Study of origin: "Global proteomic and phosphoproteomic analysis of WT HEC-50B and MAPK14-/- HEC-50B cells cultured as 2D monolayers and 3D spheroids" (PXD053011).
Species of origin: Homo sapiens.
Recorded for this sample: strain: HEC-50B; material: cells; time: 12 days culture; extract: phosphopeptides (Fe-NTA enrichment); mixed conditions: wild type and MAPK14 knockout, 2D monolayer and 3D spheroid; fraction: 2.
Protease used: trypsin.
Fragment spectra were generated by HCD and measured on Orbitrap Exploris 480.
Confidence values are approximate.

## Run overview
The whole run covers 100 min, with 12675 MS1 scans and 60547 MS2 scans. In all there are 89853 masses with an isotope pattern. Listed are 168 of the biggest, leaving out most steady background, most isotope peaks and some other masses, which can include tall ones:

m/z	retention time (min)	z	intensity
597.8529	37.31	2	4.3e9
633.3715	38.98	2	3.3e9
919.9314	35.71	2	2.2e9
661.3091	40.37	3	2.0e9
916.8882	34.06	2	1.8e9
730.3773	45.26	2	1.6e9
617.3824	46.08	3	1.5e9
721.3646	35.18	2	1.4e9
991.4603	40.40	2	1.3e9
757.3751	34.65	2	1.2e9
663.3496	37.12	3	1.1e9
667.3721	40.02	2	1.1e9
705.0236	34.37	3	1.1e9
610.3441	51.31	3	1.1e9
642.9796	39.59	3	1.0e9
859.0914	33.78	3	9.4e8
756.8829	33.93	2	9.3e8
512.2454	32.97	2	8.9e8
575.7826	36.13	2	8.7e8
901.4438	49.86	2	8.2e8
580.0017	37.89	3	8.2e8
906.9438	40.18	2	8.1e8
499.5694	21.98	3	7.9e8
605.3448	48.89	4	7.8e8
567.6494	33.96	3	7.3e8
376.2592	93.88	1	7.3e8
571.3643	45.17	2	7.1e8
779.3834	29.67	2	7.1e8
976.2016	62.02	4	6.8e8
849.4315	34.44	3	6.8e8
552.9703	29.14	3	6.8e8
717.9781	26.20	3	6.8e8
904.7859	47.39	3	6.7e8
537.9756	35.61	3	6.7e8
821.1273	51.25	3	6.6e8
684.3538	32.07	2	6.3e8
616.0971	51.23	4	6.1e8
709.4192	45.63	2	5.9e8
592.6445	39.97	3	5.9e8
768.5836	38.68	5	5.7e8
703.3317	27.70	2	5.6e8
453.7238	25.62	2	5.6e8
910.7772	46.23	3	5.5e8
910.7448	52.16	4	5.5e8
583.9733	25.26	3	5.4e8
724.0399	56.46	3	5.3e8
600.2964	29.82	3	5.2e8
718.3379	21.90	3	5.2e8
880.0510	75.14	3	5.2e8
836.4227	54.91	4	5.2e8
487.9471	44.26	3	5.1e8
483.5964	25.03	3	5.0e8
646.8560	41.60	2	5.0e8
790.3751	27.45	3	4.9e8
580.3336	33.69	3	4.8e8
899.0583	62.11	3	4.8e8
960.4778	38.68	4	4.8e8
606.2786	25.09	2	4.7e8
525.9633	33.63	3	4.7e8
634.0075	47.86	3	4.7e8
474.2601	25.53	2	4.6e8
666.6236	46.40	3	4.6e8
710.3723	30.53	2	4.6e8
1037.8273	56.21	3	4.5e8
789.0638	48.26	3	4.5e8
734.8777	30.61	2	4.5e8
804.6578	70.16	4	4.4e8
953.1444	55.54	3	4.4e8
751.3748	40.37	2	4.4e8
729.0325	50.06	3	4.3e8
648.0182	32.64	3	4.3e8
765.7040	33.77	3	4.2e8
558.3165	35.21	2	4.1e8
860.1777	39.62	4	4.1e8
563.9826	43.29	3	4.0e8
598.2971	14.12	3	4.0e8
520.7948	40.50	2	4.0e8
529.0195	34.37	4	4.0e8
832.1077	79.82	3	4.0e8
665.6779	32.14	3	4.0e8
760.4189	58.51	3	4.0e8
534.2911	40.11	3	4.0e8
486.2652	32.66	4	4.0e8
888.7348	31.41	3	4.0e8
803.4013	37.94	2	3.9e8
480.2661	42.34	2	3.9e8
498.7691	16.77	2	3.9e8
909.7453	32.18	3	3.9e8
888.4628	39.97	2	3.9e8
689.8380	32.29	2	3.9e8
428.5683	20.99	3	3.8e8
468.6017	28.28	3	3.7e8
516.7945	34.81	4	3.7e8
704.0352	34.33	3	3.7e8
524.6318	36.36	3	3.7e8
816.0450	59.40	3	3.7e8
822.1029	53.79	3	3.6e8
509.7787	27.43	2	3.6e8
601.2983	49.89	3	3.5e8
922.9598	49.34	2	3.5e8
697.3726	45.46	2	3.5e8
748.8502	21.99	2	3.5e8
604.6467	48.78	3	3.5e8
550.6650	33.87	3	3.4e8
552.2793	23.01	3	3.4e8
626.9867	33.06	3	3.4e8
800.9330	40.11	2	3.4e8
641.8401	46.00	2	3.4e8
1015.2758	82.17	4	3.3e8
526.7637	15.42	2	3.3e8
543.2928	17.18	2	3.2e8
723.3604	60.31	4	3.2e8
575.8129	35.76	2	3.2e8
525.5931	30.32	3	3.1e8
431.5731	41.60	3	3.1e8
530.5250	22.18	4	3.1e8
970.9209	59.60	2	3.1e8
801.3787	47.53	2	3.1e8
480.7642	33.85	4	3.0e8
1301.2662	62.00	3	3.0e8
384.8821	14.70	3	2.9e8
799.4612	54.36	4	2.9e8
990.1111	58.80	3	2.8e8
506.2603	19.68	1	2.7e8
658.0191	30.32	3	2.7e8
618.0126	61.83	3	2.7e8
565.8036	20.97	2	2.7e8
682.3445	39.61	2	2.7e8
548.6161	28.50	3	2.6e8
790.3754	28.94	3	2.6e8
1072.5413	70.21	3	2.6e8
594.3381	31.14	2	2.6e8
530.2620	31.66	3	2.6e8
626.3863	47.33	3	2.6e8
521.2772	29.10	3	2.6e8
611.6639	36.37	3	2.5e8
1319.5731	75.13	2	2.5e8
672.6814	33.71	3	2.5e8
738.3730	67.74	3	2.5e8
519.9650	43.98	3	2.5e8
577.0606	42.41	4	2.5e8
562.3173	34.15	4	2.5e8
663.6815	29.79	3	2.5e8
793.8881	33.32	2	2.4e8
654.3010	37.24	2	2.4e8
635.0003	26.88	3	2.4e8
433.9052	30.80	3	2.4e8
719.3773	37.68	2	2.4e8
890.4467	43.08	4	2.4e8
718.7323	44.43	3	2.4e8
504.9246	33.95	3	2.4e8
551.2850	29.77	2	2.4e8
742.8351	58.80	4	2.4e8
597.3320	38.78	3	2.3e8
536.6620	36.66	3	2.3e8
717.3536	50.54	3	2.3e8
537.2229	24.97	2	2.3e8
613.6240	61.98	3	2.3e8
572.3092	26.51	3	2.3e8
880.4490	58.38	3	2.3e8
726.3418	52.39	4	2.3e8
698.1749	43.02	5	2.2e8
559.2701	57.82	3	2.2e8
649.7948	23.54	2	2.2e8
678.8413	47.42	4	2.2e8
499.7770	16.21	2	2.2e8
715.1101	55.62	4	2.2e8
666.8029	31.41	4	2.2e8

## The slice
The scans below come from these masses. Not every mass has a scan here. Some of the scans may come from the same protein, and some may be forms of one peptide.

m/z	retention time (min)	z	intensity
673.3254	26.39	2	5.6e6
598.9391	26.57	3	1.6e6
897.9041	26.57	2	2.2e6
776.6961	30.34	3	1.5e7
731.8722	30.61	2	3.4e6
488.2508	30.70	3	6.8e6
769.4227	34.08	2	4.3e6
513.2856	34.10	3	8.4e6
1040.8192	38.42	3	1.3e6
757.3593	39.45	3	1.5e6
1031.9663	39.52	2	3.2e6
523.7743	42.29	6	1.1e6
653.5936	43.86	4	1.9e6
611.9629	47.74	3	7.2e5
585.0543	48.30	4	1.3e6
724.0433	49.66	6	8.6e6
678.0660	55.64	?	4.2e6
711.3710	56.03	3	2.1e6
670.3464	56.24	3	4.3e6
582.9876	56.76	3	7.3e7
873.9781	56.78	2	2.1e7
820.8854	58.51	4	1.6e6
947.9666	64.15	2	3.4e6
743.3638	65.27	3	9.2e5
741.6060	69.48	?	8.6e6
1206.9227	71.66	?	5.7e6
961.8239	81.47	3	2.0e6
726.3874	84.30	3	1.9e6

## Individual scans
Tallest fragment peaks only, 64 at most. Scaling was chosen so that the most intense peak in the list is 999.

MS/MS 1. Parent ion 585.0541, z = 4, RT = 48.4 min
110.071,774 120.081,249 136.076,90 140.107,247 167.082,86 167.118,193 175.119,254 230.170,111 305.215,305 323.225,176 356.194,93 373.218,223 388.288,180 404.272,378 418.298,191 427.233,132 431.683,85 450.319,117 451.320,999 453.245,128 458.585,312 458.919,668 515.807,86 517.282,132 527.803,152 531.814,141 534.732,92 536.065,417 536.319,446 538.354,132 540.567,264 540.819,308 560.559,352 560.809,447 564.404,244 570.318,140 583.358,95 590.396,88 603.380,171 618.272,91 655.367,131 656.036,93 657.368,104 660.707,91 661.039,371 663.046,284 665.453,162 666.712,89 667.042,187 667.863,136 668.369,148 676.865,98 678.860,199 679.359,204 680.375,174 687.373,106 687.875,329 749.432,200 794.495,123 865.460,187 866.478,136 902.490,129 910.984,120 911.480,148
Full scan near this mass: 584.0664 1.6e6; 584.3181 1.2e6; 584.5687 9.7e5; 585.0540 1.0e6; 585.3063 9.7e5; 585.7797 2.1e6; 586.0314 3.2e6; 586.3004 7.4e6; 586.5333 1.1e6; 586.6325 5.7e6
Match: unidentified

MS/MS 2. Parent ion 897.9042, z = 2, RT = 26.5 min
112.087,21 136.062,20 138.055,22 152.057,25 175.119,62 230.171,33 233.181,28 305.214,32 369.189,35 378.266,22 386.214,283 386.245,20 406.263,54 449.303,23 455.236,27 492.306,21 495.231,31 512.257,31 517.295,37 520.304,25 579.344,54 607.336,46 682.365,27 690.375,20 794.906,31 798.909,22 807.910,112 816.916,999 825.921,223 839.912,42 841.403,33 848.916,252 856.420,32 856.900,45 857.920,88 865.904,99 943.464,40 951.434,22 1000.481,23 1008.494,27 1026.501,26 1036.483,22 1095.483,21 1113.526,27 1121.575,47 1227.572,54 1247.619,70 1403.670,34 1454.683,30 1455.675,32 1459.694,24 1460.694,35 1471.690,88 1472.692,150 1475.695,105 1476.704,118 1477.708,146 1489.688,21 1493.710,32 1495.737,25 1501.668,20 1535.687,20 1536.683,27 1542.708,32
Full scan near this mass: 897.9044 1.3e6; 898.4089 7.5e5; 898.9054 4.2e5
Match: [TMTpro]-TNSM[Oxidation]SSSGLGS[Phospho]PNR [almost certain, 99%]
From: CCR4-NOT transcription complex subunit 2 (CNOT2, Q9NZN8)
Peak identities: [(112.09, "immonium R-NH3"), (175.12, "y1"), (305.21, "cleaved tag"), (369.19, "y3-NH3"), (378.27, "a1"), (386.21, "y3"), (406.26, "b1"), (455.24, "y4-H3PO4"), (492.31, "a2"), (512.26, "y5-H3PO4"), (520.30, "b2"), (579.34, "a3"), (607.34, "b3"), (682.37, "y7-H3PO4"), (690.38, "b4-CH4SO"), (841.40, "b5"), (848.92, "p-H3PO4^2"), (856.42, "y9-H3PO4"), (865.90, "p-CH4SO^2"), (943.46, "y10-H3PO4"), (1008.49, "b8-CH4SO"), (1121.58, "b9-CH4SO")]

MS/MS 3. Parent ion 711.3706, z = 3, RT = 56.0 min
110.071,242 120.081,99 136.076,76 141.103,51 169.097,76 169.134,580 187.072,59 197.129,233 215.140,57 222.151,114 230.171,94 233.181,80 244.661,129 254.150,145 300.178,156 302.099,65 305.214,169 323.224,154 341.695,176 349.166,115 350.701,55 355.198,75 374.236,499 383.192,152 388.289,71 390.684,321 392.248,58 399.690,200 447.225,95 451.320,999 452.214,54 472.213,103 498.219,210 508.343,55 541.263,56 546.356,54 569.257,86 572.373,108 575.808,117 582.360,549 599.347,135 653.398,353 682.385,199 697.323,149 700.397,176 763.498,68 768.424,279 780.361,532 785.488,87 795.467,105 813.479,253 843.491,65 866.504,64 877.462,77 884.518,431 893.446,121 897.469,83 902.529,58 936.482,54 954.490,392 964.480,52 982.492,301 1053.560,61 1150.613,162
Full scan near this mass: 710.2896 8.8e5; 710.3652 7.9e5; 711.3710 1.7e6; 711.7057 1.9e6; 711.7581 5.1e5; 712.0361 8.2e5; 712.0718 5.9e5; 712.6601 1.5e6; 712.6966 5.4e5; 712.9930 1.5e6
Match: [TMTpro]-S[Phospho]PQTLAPVGEDAMK[TMTpro] [almost certain, 99%]
From: Symplekin (SYMPK, Q92797)
Peak identities: [(141.10, "internal AP-CO"), (169.10, "internal AP"), (169.13, "internal PV-CO"), (187.07, "internal GE"), (197.13, "internal PV"), (215.14, "internal TL"), (254.15, "internal PVG"), (302.10, "internal GED"), (305.21, "cleaved tag"), (383.19, "internal PVGE"), (451.32, "y1"), (472.21, "b1"), (498.22, "internal PVGED"), (569.26, "internal PVGEDA"), (575.81, "y8^2"), (582.36, "y2"), (599.35, "b3-H3PO4"), (653.40, "y3"), (697.32, "b3"), (700.40, "b4-H3PO4"), (768.42, "y4"), (780.36, "b4-H2O"), (813.48, "b5-H3PO4"), (884.52, "b6-H3PO4"), (893.45, "b5-H2O"), (897.47, "y5"), (936.48, "y6-H2O"), (954.49, "y6"), (964.48, "b6-H2O"), (982.49, "b6"), (1053.56, "y7"), (1150.61, "y8")]

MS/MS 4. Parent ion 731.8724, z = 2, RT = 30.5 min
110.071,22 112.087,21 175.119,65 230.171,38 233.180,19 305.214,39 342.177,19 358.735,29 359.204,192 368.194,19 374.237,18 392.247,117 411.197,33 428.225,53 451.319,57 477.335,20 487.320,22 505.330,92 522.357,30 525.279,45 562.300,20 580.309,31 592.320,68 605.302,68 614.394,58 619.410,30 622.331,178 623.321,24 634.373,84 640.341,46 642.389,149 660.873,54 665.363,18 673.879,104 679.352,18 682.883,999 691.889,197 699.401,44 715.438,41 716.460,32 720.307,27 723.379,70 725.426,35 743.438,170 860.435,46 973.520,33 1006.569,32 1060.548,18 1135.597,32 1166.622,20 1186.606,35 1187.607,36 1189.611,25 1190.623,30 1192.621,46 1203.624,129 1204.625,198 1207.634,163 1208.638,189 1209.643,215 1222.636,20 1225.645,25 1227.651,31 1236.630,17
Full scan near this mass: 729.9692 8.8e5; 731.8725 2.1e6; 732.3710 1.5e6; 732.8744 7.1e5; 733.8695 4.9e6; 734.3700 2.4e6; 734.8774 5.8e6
Match: [TMTpro]-SLHTPPS[Phospho]PSR [almost certain, 99%]
From: CCR4-NOT transcription complex subunit 2 (CNOT2, Q9NZN8)
Peak identities: [(110.07, "immonium H"), (112.09, "immonium R-NH3"), (175.12, "y1"), (305.21, "cleaved tag"), (342.18, "y3-NH3"), (359.20, "y3"), (392.25, "b1"), (428.23, "y4-H3PO4"), (477.34, "a2"), (487.32, "b2-H2O"), (505.33, "b2"), (525.28, "y5-H3PO4"), (614.39, "a3"), (622.33, "y6-H3PO4"), (642.39, "b3"), (682.88, "p-H3PO4^2"), (715.44, "a4"), (720.31, "y6"), (723.38, "y7-H3PO4"), (725.43, "b4-H2O"), (743.44, "b4"), (860.44, "y8-H3PO4"), (973.52, "y9-H3PO4"), (1006.57, "b7-H3PO4")]

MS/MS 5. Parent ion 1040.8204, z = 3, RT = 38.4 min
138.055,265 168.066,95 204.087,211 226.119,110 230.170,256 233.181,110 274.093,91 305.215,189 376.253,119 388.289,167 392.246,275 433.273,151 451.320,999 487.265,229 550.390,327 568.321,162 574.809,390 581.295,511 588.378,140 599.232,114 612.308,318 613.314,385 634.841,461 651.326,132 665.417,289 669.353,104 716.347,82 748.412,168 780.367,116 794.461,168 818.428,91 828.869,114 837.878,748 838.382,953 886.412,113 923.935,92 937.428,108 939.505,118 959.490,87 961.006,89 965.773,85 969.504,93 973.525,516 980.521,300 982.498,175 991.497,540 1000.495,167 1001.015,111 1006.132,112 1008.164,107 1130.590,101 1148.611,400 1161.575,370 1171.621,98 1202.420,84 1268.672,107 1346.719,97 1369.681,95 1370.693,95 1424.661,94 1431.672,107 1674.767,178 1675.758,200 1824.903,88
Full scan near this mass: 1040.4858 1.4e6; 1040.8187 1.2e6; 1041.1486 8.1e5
Match: [TMTpro]-SPSQNSQQSFDSSS[Phospho]PPTPQC[Carbamidomethyl]HK[TMTpro] selected as M+1 [more likely than not, 80%]; else [TMTpro]-SPSQNSQQSFDS[Phospho]SSPPTPQC[Carbamidomethyl]HK[TMTpro] selected as M+1 [less likely, 5%]; else none of these [less likely, 15%]
Too few site-determining ions to place the modification firmly.
From: Breakpoint cluster region protein (BCR, P11274)
Peak identities (top candidate): [(305.22, "cleaved tag"), (392.25, "b1"), (451.32, "y1"), (487.27, "y5^2"), (588.38, "y2"), (634.84, "y8^2"), (669.35, "y9-H3PO4^2"), (748.41, "y3"), (818.43, "b5"), (973.53, "y5"), (1161.58, "b8"), (1171.62, "y7"), (1268.67, "y8")]

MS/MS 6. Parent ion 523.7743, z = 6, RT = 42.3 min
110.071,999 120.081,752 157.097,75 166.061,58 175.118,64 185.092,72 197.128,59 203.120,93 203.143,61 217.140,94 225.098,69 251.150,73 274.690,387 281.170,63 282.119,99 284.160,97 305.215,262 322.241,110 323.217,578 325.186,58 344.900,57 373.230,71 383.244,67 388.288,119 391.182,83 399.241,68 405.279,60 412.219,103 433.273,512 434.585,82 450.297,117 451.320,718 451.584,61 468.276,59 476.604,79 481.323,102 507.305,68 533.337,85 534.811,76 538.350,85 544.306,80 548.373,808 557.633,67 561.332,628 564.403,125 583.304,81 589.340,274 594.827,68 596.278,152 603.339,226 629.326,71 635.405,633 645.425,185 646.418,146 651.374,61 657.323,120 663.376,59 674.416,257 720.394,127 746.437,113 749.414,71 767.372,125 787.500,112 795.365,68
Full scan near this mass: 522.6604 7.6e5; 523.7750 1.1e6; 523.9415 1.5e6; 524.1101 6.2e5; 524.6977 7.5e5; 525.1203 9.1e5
Match: [TMTpro]-QQIIHSGHFMVSS[Phospho]PHREHPPK[TMTpro] [more likely than not, 75%]; else [TMTpro]-QQIIHSGHFMVS[Phospho]SPHREHPPK[TMTpro] [less likely, 20%]
Too few site-determining ions to place the modification firmly.
From: MLX-interacting protein (MLXIP, Q9HAP2)
Peak identities (top candidate): [(110.07, "immonium H"), (120.08, "immonium F"), (225.10, "internal HS"), (251.15, "internal IH"), (274.69, "y2^2"), (282.12, "internal HSG"), (305.22, "cleaved tag"), (323.22, "y3^2"), (405.28, "a1"), (433.27, "b1"), (434.59, "y8^3"), (451.32, "y1"), (451.58, "b9^3"), (533.34, "a2"), (534.81, "b7^2"), (544.31, "b2-NH3"), (548.37, "y2"), (561.33, "b2"), (594.83, "b8-NH3^2"), (603.34, "b8^2"), (645.43, "y3"), (646.42, "a3"), (651.37, "y8^2"), (657.32, "internal PHREH"), (674.42, "b3"), (787.50, "b4")]

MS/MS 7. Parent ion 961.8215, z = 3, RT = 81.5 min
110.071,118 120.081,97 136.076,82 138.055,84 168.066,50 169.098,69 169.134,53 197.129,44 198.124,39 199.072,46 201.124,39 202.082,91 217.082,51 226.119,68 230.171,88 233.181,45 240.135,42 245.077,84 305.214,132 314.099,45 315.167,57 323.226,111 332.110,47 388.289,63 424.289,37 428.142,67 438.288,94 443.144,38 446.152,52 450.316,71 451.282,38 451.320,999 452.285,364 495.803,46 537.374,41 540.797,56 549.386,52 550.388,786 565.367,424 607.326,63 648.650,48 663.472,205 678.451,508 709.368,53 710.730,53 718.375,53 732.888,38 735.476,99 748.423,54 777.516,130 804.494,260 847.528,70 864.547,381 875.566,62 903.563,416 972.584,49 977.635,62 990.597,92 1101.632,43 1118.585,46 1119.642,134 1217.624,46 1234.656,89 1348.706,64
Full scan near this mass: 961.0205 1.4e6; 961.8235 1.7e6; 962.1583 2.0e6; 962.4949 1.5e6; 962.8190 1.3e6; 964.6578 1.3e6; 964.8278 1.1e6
Match: [TMTpro]-FIIGS[Phospho]VSEDNSEDEISNLVK[TMTpro] [highly likely, 95%]
From: Acetyl-CoA carboxylase 1 (ACACA, Q13085)
Peak identities: [(120.08, "immonium F"), (199.07, "internal SE-H2O"), (201.12, "internal IS"), (202.08, "internal NS"), (217.08, "internal SE"), (245.08, "internal ED"), (305.21, "cleaved tag"), (314.10, "internal SED-H2O"), (315.17, "internal ISN"), (332.11, "internal SED"), (424.29, "a1"), (446.15, "internal SEDN"), (451.32, "y1"), (452.29, "b1"), (537.37, "a2"), (550.39, "y2"), (565.37, "b2"), (663.47, "y3"), (678.45, "b3"), (735.48, "b4"), (777.52, "y4"), (804.49, "b5-H3PO4"), (847.53, "y5-NH3"), (864.55, "y5"), (903.56, "b6-H3PO4"), (977.64, "y6"), (990.60, "b7-H3PO4"), (1119.64, "b8-H3PO4"), (1217.62, "b8"), (1234.66, "b9-H3PO4"), (1348.71, "b10-H3PO4")]

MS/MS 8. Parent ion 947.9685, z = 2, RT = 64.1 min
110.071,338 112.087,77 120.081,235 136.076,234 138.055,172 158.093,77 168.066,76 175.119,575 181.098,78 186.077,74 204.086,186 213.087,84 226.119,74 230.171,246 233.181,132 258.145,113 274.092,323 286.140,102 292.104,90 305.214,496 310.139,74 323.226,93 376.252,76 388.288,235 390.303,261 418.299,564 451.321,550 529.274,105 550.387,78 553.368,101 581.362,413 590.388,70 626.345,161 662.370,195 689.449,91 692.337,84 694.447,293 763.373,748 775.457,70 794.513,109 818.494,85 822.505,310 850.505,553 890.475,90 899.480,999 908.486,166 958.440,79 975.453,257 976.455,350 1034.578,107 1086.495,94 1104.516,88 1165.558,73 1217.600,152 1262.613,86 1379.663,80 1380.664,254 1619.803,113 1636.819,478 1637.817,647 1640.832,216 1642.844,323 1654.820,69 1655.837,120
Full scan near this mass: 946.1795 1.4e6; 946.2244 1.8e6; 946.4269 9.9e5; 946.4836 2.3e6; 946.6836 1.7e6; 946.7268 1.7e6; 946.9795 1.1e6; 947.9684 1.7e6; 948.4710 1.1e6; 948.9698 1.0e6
Match: [TMTpro]-LYLQPDAYGS[Phospho]LDR [almost certain, 99%]
From: RelA-associated inhibitor (PPP1R13L, Q8WUF5)
Peak identities: [(112.09, "immonium R-NH3"), (136.08, "immonium Y"), (158.09, "y1-NH3"), (175.12, "y1"), (305.21, "cleaved tag"), (390.30, "a1"), (418.30, "b1"), (529.27, "y5-H3PO4"), (553.37, "a2"), (581.36, "b2"), (692.34, "y6-H3PO4"), (694.45, "b3"), (763.37, "y7-H3PO4"), (794.51, "a4"), (822.51, "b4"), (975.45, "y9-H3PO4"), (1034.58, "b6"), (1379.66, "y12-H3PO4")]

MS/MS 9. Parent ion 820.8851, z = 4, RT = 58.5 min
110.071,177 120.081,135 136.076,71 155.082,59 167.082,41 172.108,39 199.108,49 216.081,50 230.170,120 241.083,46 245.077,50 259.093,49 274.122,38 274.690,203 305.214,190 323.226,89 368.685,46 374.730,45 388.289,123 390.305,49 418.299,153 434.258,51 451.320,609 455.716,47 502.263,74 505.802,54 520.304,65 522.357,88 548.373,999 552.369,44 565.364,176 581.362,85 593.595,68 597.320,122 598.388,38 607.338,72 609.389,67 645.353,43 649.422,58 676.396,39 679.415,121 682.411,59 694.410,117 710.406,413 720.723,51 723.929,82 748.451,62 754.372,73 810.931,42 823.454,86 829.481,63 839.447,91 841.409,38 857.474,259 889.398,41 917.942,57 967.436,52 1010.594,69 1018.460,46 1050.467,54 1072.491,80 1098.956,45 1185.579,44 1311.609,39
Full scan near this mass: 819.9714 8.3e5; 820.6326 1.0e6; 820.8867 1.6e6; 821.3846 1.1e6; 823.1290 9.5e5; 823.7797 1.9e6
Match: [TMTpro]-TNSM[Oxidation]SSSGLGS[Phospho]PNRSS[Phospho]PSIIC[Carbamidomethyl]MPK[TMTpro] selected as M+1 [about even, 45%]; else [TMTpro]-TNSM[Oxidation]SSSGLGSPNRS[Phospho]S[Phospho]PSIIC[Carbamidomethyl]MPK[TMTpro] selected as M+1 [less likely, 10%]; else [TMTpro]-TNSM[Oxidation]SSSGLGS[Phospho]PNRS[Phospho]SPSIIC[Carbamidomethyl]MPK[TMTpro] selected as M+1 [less likely, 10%]; else [TMTpro]-TNSM[Oxidation]SSSGLGS[Phospho]PNRSSPS[Phospho]IIC[Carbamidomethyl]MPK[TMTpro] selected as M+1 [less likely, 10%]; else none of these [less likely, 25%]
Too few site-determining ions to place the modification firmly.
From: CCR4-NOT transcription complex subunit 2 (CNOT2, Q9NZN8), if the peptide is right
Peak identities (top candidate): [(274.69, "y2^2"), (305.21, "cleaved tag"), (451.32, "y1"), (520.30, "b2"), (548.37, "y2"), (607.34, "b3"), (679.42, "y3"), (754.37, "b4"), (839.45, "y4"), (841.41, "b5"), (1072.49, "b8"), (1098.96, "b18-H2O^2"), (1185.58, "b9"), (1311.61, "b11-H3PO4")]

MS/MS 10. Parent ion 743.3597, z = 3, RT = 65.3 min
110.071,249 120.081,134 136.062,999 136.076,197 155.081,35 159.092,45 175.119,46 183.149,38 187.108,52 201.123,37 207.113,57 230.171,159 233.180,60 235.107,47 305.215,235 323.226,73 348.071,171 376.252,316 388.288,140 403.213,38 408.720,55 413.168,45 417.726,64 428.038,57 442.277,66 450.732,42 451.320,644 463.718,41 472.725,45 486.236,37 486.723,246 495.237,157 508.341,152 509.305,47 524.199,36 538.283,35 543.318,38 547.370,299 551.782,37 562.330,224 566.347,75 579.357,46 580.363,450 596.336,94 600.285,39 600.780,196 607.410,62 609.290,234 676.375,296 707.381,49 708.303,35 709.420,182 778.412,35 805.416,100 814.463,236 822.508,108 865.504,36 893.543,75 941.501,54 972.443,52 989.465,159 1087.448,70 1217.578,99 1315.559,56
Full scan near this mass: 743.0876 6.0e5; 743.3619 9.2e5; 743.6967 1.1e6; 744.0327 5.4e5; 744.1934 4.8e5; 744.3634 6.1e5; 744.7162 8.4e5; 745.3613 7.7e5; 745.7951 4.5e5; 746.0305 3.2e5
Match: [TMTpro]-AWNES[Phospho]DLDVAYEK[TMTpro] [highly likely, 90%]
From: RelA-associated inhibitor (PPP1R13L, Q8WUF5)
Peak identities: [(136.08, "immonium Y"), (159.09, "immonium W"), (305.22, "cleaved tag"), (376.25, "b1"), (451.32, "y1"), (562.33, "b2"), (580.36, "y2"), (676.38, "b3"), (805.42, "b4"), (814.46, "y4"), (989.47, "b6-H3PO4"), (1087.45, "b6"), (1217.58, "b8-H3PO4"), (1315.56, "b8")]

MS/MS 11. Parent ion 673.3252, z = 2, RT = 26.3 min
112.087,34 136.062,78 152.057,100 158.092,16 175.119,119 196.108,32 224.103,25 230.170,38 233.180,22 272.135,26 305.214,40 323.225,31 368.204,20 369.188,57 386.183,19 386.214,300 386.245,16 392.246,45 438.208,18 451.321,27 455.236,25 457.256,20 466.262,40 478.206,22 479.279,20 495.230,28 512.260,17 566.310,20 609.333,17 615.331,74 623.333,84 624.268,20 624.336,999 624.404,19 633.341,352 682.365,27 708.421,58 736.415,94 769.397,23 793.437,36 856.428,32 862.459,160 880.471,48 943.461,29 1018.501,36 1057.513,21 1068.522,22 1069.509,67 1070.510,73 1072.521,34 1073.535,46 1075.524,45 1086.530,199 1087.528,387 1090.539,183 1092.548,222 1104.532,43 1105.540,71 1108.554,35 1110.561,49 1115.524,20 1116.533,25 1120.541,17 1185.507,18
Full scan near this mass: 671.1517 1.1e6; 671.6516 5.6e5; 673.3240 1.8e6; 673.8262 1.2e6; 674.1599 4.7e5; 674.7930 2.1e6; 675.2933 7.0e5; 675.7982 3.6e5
Compared with scan 2, the neutral mass is about 449.16 Da lighter. Shared peaks include that scan's y1 and y3. Moved by the same mass: scan 2's b5 to 392.25 (b1 here).
Match: [TMTpro]-SSSGLGS[Phospho]PNR [almost certain, 99%]
From: CCR4-NOT transcription complex subunit 2 (CNOT2, Q9NZN8)
Peak identities: [(112.09, "immonium R-NH3"), (158.09, "y1-NH3"), (175.12, "y1"), (272.14, "y2-NH3"), (305.21, "cleaved tag"), (368.20, "y3-H2O"), (369.19, "y3-NH3"), (386.21, "y3"), (392.25, "b1"), (455.24, "y4-H3PO4"), (479.28, "b2"), (512.26, "y5-H3PO4"), (566.31, "b3"), (623.33, "b4"), (624.34, "p-H3PO4^2"), (682.37, "y7-H3PO4"), (708.42, "a5"), (736.42, "b5"), (769.40, "y8-H3PO4"), (793.44, "b6"), (856.43, "y9-H3PO4"), (862.46, "b7-H3PO4")]

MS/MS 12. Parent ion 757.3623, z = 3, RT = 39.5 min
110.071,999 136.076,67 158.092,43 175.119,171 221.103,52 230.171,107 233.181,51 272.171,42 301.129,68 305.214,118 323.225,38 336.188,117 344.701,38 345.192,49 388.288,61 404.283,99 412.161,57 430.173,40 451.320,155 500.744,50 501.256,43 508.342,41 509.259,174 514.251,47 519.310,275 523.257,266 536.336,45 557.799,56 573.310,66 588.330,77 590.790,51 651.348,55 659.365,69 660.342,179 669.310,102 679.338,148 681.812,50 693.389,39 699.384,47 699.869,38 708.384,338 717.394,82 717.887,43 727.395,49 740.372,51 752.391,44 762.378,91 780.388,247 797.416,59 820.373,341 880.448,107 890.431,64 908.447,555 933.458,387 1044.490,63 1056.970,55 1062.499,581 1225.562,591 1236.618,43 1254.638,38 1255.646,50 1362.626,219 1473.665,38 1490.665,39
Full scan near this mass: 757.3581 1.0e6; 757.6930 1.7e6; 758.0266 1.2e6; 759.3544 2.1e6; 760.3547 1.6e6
Match: [TMTpro]-VDC[Carbamidomethyl]TQHYELC[Carbamidomethyl]SGNQVR [almost certain, 99%]
From: Thioredoxin domain-containing protein 5 (TXNDC5, Q8NBS9)
Peak identities: [(110.07, "immonium H"), (136.08, "immonium Y"), (158.09, "y1-NH3"), (175.12, "y1"), (301.13, "internal HY"), (305.21, "cleaved tag"), (404.28, "b1"), (412.16, "internal HYE-H2O"), (430.17, "internal HYE"), (514.25, "b6-H2O^2"), (519.31, "b2"), (523.26, "b6^2"), (573.31, "y5"), (651.35, "a3"), (660.34, "y6"), (669.31, "b8^2"), (679.34, "b3"), (681.81, "y11^2"), (752.39, "a4"), (762.38, "b4-H2O"), (780.39, "b4"), (820.37, "y7"), (880.45, "a5"), (890.43, "b5-H2O"), (908.45, "b5"), (933.46, "y8"), (1044.49, "y9-H2O"), (1062.50, "y9"), (1225.56, "y10"), (1362.63, "y11"), (1473.67, "y12-NH3")]

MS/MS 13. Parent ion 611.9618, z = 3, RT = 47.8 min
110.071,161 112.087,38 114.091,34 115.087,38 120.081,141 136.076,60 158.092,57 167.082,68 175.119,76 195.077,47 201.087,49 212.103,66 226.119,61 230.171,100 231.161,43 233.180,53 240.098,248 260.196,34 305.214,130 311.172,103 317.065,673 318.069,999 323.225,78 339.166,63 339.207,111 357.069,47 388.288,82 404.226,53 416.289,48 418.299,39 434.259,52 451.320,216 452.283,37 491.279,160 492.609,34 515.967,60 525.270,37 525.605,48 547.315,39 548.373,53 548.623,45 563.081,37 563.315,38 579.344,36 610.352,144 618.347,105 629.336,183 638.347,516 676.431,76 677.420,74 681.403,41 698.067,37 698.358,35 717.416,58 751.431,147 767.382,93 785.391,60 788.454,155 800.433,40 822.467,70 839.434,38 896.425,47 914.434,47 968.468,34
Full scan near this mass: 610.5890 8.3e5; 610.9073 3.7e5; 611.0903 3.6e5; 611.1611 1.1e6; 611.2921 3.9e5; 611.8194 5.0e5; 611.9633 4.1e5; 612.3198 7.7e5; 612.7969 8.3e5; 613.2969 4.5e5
Match: [TMTpro]-EGFLAESS[Phospho]PQTQR [highly likely, 85%]; else [TMTpro]-EGFLAES[Phospho]SPQTQR [less likely, 10%]
Too few site-determining ions to place the modification firmly.
From: Ankyrin repeat and SAM domain-containing protein 3 (ANKS3, Q6ZW76)
Peak identities (top candidate): [(112.09, "immonium R-NH3"), (120.08, "immonium F"), (158.09, "y1-NH3"), (175.12, "y1"), (305.21, "cleaved tag"), (404.23, "y3"), (434.26, "b1"), (491.28, "b2"), (610.35, "a3"), (629.34, "y5"), (638.35, "b3"), (698.36, "y6-H3PO4"), (751.43, "b4"), (785.39, "y7-H3PO4"), (822.47, "b5"), (914.43, "y8-H3PO4")]

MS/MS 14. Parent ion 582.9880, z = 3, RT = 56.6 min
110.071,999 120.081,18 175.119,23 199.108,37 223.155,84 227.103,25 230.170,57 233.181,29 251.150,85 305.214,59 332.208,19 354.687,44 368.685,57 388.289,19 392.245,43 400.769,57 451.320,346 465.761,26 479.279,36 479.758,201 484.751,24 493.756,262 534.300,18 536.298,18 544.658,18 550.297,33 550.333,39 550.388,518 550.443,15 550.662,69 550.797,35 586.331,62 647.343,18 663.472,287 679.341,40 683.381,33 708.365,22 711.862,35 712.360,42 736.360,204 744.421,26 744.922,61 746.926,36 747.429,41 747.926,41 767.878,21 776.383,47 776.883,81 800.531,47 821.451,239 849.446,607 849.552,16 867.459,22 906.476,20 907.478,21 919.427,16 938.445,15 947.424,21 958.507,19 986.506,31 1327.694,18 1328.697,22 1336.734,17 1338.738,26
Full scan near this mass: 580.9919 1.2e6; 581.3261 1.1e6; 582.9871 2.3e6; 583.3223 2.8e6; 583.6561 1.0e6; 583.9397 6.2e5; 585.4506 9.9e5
Match: [TMTpro]-SSMS[Phospho]GLHLVK[TMTpro] [highly likely, 95%]
From: Acetyl-CoA carboxylase 1 (ACACA, Q13085)
Peak identities: [(110.07, "immonium H"), (223.16, "internal LH-CO"), (251.15, "internal LH"), (305.21, "cleaved tag"), (392.25, "b1"), (400.77, "y4^2"), (451.32, "y1"), (479.28, "b2"), (493.76, "b7-H3PO4^2"), (550.30, "b8-H3PO4^2"), (550.33, "p-H3PO4^3"), (550.39, "y2"), (663.47, "y3"), (679.34, "b4-H3PO4"), (736.36, "b5-H3PO4"), (800.53, "y4"), (849.45, "b6-H3PO4"), (919.43, "a6"), (947.42, "b6"), (986.51, "b7-H3PO4")]

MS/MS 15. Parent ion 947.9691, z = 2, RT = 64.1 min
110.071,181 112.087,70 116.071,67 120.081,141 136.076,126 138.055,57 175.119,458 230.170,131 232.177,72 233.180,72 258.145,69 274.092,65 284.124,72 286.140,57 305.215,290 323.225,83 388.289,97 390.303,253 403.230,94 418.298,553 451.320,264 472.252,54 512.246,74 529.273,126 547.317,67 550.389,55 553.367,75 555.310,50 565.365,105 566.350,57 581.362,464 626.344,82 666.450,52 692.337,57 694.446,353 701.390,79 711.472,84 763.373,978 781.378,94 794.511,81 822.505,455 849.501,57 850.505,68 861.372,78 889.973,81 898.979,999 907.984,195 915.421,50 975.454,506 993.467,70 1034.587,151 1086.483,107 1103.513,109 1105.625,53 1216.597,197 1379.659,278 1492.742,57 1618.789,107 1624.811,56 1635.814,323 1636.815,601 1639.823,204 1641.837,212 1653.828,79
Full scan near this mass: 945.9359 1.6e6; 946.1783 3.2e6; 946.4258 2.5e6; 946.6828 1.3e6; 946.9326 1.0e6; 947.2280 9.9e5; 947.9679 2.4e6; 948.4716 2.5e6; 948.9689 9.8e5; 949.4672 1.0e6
The same precursor as scan 8 and at about the same time. The peaks in common include scan 8's b1, b2, b3, b4, b6 and y1.
Match: [TMTpro]-LYLQPDAYGS[Phospho]LDR [almost certain, 99%]
From: RelA-associated inhibitor (PPP1R13L, Q8WUF5)
Peak identities: [(112.09, "immonium R-NH3"), (136.08, "immonium Y"), (175.12, "y1"), (284.12, "internal PDA"), (305.22, "cleaved tag"), (390.30, "a1"), (403.23, "y3"), (418.30, "b1"), (472.25, "y4-H3PO4"), (529.27, "y5-H3PO4"), (553.37, "a2"), (581.36, "b2"), (666.45, "a3"), (692.34, "y6-H3PO4"), (694.45, "b3"), (763.37, "y7-H3PO4"), (794.51, "a4"), (822.51, "b4"), (898.98, "p-H3PO4^2"), (975.45, "y9-H3PO4"), (1034.59, "b6"), (1103.51, "y10-H3PO4"), (1105.63, "b7"), (1216.60, "y11-H3PO4"), (1379.66, "y12-H3PO4")]

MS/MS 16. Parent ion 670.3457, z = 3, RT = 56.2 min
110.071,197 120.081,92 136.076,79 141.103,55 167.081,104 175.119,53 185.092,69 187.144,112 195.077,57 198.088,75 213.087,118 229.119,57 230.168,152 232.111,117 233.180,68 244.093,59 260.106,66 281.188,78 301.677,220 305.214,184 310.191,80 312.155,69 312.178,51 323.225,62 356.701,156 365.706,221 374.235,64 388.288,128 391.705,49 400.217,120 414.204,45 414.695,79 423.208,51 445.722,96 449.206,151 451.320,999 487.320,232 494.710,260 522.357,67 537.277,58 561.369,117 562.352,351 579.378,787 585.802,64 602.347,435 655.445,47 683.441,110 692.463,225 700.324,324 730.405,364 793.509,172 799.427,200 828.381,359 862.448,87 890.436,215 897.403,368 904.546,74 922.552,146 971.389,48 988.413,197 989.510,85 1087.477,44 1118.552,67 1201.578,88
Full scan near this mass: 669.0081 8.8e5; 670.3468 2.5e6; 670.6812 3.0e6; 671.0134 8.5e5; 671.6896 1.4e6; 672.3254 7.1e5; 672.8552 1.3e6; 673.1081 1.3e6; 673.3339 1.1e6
Match: [TMTpro]-S[Phospho]LDQC[Carbamidomethyl]VETLQK[TMTpro] [almost certain, 99%]
From: Zinc finger CCCH-type with G patch domain-containing protein (ZGPAT, Q8N5A5)
Peak identities: [(229.12, "internal LD"), (232.11, "internal C[Carbamidomethyl]V-CO"), (244.09, "internal DQ"), (260.11, "internal C[Carbamidomethyl]V"), (305.21, "cleaved tag"), (451.32, "y1"), (487.32, "b2-H3PO4"), (561.37, "y2-H2O"), (562.35, "y2-NH3"), (579.38, "y2"), (602.35, "b3-H3PO4"), (692.46, "y3"), (700.32, "b3"), (730.41, "b4-H3PO4"), (793.51, "y4"), (828.38, "b4"), (890.44, "b5-H3PO4"), (904.55, "y5-H2O"), (922.55, "y5"), (971.39, "b5-NH3"), (988.41, "b5"), (989.51, "b6-H3PO4"), (1087.48, "b6"), (1118.55, "b7-H3PO4")]

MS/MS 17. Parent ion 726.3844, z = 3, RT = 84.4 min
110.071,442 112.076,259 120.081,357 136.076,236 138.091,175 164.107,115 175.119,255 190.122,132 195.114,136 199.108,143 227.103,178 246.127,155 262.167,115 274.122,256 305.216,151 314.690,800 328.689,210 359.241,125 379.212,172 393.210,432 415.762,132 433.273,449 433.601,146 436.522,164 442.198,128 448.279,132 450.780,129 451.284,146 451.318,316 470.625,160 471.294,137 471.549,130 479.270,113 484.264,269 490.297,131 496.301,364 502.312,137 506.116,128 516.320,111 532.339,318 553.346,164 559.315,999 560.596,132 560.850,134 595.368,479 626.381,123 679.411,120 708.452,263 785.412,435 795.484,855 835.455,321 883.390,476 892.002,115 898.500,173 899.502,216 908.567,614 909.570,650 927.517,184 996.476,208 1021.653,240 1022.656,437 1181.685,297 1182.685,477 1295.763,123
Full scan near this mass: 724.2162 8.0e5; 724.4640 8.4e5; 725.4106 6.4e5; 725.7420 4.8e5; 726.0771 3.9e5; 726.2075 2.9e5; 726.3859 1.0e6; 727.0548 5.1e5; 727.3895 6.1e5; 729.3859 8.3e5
Match: [TMTpro]-QGS[Phospho]PELC[Carbamidomethyl]LLSLVHLAR [almost certain, 99%]
From: Tumor necrosis factor receptor superfamily member EDAR (EDAR, Q9UNE0)
Peak identities: [(110.07, "immonium H"), (175.12, "y1"), (199.11, "internal PE-CO"), (227.10, "internal PE"), (246.13, "internal LC[Carbamidomethyl]-CO"), (274.12, "internal LC[Carbamidomethyl]"), (305.22, "cleaved tag"), (359.24, "y3"), (433.27, "b1"), (479.27, "y4-NH3"), (490.30, "b2"), (496.30, "y4"), (559.32, "b3-H3PO4"), (595.37, "y5"), (708.45, "y6"), (785.41, "b5-H3PO4"), (795.48, "y7"), (883.39, "b5"), (898.50, "b6-H3PO4"), (908.57, "y8"), (909.57, "y8 13C"), (996.48, "b6"), (1021.65, "y9"), (1181.69, "y10")]

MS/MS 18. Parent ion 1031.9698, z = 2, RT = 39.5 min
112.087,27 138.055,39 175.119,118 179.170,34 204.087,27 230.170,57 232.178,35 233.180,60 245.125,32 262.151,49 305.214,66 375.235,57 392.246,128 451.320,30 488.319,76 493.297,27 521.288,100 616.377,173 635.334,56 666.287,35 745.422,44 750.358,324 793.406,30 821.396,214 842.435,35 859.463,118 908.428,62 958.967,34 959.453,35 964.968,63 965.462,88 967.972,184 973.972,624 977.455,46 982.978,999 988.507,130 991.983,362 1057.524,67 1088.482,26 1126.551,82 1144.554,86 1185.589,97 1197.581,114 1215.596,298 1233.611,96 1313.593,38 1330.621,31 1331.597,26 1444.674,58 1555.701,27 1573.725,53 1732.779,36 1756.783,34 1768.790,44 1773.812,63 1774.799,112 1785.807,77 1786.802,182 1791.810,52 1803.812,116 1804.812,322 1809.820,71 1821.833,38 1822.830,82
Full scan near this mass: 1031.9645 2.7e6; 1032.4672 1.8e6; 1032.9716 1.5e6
Match: [TMTpro]-SENDASS[Phospho]ENEQLLSR [almost certain, 99%]
From: Tumor necrosis factor receptor superfamily member EDAR (EDAR, Q9UNE0)
Peak identities: [(112.09, "immonium R-NH3"), (175.12, "y1"), (245.13, "y2-NH3"), (262.15, "y2"), (305.21, "cleaved tag"), (375.24, "y3"), (392.25, "b1"), (488.32, "y4"), (493.30, "a2"), (521.29, "b2"), (616.38, "y5"), (635.33, "b3"), (745.42, "y6"), (750.36, "b4"), (793.41, "a5"), (821.40, "b5"), (842.44, "y7-NH3"), (859.46, "y7"), (908.43, "b6"), (977.46, "b7-H3PO4"), (982.98, "p-H3PO4^2"), (988.51, "y8"), (1057.52, "y9-H3PO4"), (1144.55, "y10-H3PO4"), (1215.60, "y11-H3PO4"), (1330.62, "y12-H3PO4"), (1444.67, "y13-H3PO4")]

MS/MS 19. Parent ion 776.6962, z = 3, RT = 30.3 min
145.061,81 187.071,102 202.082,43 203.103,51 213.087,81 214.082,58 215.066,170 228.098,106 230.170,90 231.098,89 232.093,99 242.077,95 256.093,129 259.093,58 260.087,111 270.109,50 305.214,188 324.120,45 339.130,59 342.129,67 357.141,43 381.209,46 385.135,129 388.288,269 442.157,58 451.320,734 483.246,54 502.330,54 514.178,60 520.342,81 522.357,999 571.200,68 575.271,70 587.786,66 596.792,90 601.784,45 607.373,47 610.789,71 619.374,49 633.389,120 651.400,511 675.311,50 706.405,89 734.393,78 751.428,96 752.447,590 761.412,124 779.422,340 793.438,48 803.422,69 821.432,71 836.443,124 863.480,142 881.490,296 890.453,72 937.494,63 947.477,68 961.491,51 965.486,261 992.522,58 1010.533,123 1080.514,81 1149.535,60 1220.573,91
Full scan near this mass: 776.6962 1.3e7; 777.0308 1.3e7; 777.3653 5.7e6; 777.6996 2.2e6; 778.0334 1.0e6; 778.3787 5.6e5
Match: [TMTpro]-TS[Phospho]SMLEVDDEGGRMFLR selected as M+1 [less likely, 25%]; else [TMTpro]-TSS[Phospho]MLEVDDEGGRMFLR selected as M+1 [less likely, 20%]; else [TMTpro]-T[Phospho]SSMLEVDDEGGRMFLR selected as M+1 [less likely, 15%]; else none of these [about even, 40%]
Too few site-determining ions to place the modification firmly.
From: Inositol 1,4,5-trisphosphate-gated calcium channel ITPR3 (ITPR3, Q14573), if the peptide is right
Peak identities (top candidate): [(483.25, "y8^2"), (779.42, "y6"), (836.44, "y7"), (947.48, "y8-H2O"), (965.49, "y8"), (1080.51, "y9")]

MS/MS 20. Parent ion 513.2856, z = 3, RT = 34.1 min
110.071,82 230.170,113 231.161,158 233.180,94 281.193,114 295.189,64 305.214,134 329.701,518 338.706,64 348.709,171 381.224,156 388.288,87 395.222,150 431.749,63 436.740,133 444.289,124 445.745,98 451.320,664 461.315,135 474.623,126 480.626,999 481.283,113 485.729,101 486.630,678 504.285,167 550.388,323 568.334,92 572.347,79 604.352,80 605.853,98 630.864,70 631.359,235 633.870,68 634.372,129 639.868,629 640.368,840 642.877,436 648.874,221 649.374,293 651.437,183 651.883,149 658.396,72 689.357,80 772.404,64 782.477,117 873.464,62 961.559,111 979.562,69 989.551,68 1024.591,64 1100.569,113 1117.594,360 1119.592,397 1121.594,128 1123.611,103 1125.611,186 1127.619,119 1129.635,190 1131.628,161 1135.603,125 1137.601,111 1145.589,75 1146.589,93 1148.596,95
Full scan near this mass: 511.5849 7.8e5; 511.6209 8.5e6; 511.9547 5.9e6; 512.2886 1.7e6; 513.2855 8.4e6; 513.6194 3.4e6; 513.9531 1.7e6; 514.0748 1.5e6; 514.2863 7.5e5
Match: [TMTpro]-RQS[Phospho]MTVK[TMTpro] [almost certain, 99%]
From: Breakpoint cluster region protein (BCR, P11274)
Peak identities: [(231.16, "b1^2"), (295.19, "b2^2"), (305.21, "cleaved tag"), (329.70, "b3-H3PO4^2"), (395.22, "b4-H3PO4^2"), (445.75, "b5-H3PO4^2"), (451.32, "y1"), (461.32, "b1"), (480.63, "p-H3PO4^3"), (485.73, "b5-H2O^2"), (550.39, "y2"), (572.35, "b2-NH3"), (651.44, "y3"), (658.40, "b3-H3PO4"), (782.48, "y4"), (979.56, "y6-H3PO4"), (989.55, "b6-H3PO4")]

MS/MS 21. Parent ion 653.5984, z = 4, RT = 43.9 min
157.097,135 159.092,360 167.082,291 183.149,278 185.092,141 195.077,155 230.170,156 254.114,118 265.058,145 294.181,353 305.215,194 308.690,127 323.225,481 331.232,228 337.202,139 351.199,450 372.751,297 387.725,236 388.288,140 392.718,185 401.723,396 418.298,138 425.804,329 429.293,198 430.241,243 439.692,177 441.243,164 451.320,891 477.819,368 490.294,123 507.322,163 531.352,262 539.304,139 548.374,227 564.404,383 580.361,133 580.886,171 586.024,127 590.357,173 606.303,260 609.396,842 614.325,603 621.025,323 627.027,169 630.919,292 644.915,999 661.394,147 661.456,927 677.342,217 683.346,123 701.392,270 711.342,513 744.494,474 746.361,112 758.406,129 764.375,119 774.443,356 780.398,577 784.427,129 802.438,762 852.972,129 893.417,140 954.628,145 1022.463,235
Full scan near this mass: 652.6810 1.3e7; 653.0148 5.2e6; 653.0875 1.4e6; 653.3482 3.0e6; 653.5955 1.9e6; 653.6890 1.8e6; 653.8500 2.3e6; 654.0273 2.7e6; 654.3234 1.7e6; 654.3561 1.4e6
Match: [TMTpro]-LK[TMTpro]PGGVGAPSSSSPS[Phospho]PSPSAR [almost certain, 98%]
From: Symplekin (SYMPK, Q92797)
Peak identities: [(305.22, "cleaved tag"), (418.30, "b1"), (425.80, "b2^2"), (430.24, "y4"), (439.69, "y8^2"), (531.35, "b5^2"), (580.89, "b6^2"), (609.40, "b7^2"), (614.33, "y6"), (644.92, "b8^2"), (683.35, "y7-H3PO4"), (780.40, "y8-H3PO4")]

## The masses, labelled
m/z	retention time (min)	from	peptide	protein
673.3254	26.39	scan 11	[TMTpro]-SSSGLGS[Phospho]PNR	CNOT2
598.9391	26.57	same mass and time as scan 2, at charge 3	[TMTpro]-TNSM[Oxidation]SSSGLGS[Phospho]PNR	CNOT2
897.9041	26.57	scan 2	[TMTpro]-TNSM[Oxidation]SSSGLGS[Phospho]PNR	CNOT2
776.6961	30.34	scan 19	[TMTpro]-TS[Phospho]SMLEVDDEGGRMFLR selected as M+1 (only a guess)	ITPR3, if the peptide is right
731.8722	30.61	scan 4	[TMTpro]-SLHTPPS[Phospho]PSR	CNOT2
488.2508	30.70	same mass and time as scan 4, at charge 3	[TMTpro]-SLHTPPS[Phospho]PSR	CNOT2
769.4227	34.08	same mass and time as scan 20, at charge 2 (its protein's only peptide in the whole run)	[TMTpro]-RQS[Phospho]MTVK[TMTpro]	BCR (rests on one peptide)
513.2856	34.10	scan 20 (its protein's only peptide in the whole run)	[TMTpro]-RQS[Phospho]MTVK[TMTpro]	BCR (rests on one peptide)
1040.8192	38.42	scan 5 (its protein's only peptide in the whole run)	[TMTpro]-SPSQNSQQSFDSSS[Phospho]PPTPQC[Carbamidomethyl]HK[TMTpro] selected as M+1 (site uncertain)	BCR (rests on one peptide)
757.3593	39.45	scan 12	[TMTpro]-VDC[Carbamidomethyl]TQHYELC[Carbamidomethyl]SGNQVR	TXNDC5
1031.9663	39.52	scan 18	[TMTpro]-SENDASS[Phospho]ENEQLLSR	EDAR
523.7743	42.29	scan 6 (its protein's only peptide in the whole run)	[TMTpro]-QQIIHSGHFMVSS[Phospho]PHREHPPK[TMTpro] (site uncertain)	MLXIP (rests on one peptide)
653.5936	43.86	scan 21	[TMTpro]-LK[TMTpro]PGGVGAPSSSSPS[Phospho]PSPSAR	SYMPK
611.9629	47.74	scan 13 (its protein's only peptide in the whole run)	[TMTpro]-EGFLAESS[Phospho]PQTQR (site uncertain)	ANKS3 (rests on one peptide)
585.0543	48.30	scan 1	no label	-
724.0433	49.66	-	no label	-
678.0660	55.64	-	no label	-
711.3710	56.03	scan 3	[TMTpro]-S[Phospho]PQTLAPVGEDAMK[TMTpro]	SYMPK
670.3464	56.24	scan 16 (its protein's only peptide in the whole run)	[TMTpro]-S[Phospho]LDQC[Carbamidomethyl]VETLQK[TMTpro]	ZGPAT (rests on one peptide)
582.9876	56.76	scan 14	[TMTpro]-SSMS[Phospho]GLHLVK[TMTpro]	ACACA
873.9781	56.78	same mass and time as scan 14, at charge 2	[TMTpro]-SSMS[Phospho]GLHLVK[TMTpro]	ACACA
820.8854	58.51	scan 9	[TMTpro]-TNSM[Oxidation]SSSGLGS[Phospho]PNRSS[Phospho]PSIIC[Carbamidomethyl]MPK[TMTpro] selected as M+1 (only a guess)	CNOT2, if the peptide is right
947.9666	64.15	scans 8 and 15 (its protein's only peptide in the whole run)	[TMTpro]-LYLQPDAYGS[Phospho]LDR	PPP1R13L (rests on one peptide)
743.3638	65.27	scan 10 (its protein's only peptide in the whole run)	[TMTpro]-AWNES[Phospho]DLDVAYEK[TMTpro]	PPP1R13L (rests on one peptide)
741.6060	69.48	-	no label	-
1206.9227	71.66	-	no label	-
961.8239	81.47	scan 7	[TMTpro]-FIIGS[Phospho]VSEDNSEDEISNLVK[TMTpro]	ACACA
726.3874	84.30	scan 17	[TMTpro]-QGS[Phospho]PELC[Carbamidomethyl]LLSLVHLAR	EDAR

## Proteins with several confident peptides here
- Scans 2, 4 and 11: 3 peptides of CCR4-NOT transcription complex subunit 2 (CNOT2, Q9NZN8). These scans cover residues 120-129 and 155-168 of its 540 residues. Scan 9 may belong here too.
- Scans 3 and 21: 2 peptides of Symplekin (SYMPK, Q92797). These scans cover residues 1159-1179 and 1243-1256 of its 1274 residues.
- Scans 5 and 20: 2 peptides of Breakpoint cluster region protein (BCR, P11274). These scans cover residues 369-390 and 696-702 of its 1271 residues.
- Scans 7 and 14: 2 peptides of Acetyl-CoA carboxylase 1 (ACACA, Q13085). These scans cover residues 19-38 and 77-86 of its 2346 residues.
- Scans 8, 10 and 15: 2 peptides of RelA-associated inhibitor (PPP1R13L, Q8WUF5). These scans cover residues 125-137 and 249-261 of its 828 residues.
- Scans 17 and 18: 2 peptides of Tumor necrosis factor receptor superfamily member EDAR (EDAR, Q9UNE0). These scans cover residues 268-282 and 295-310 of its 448 residues.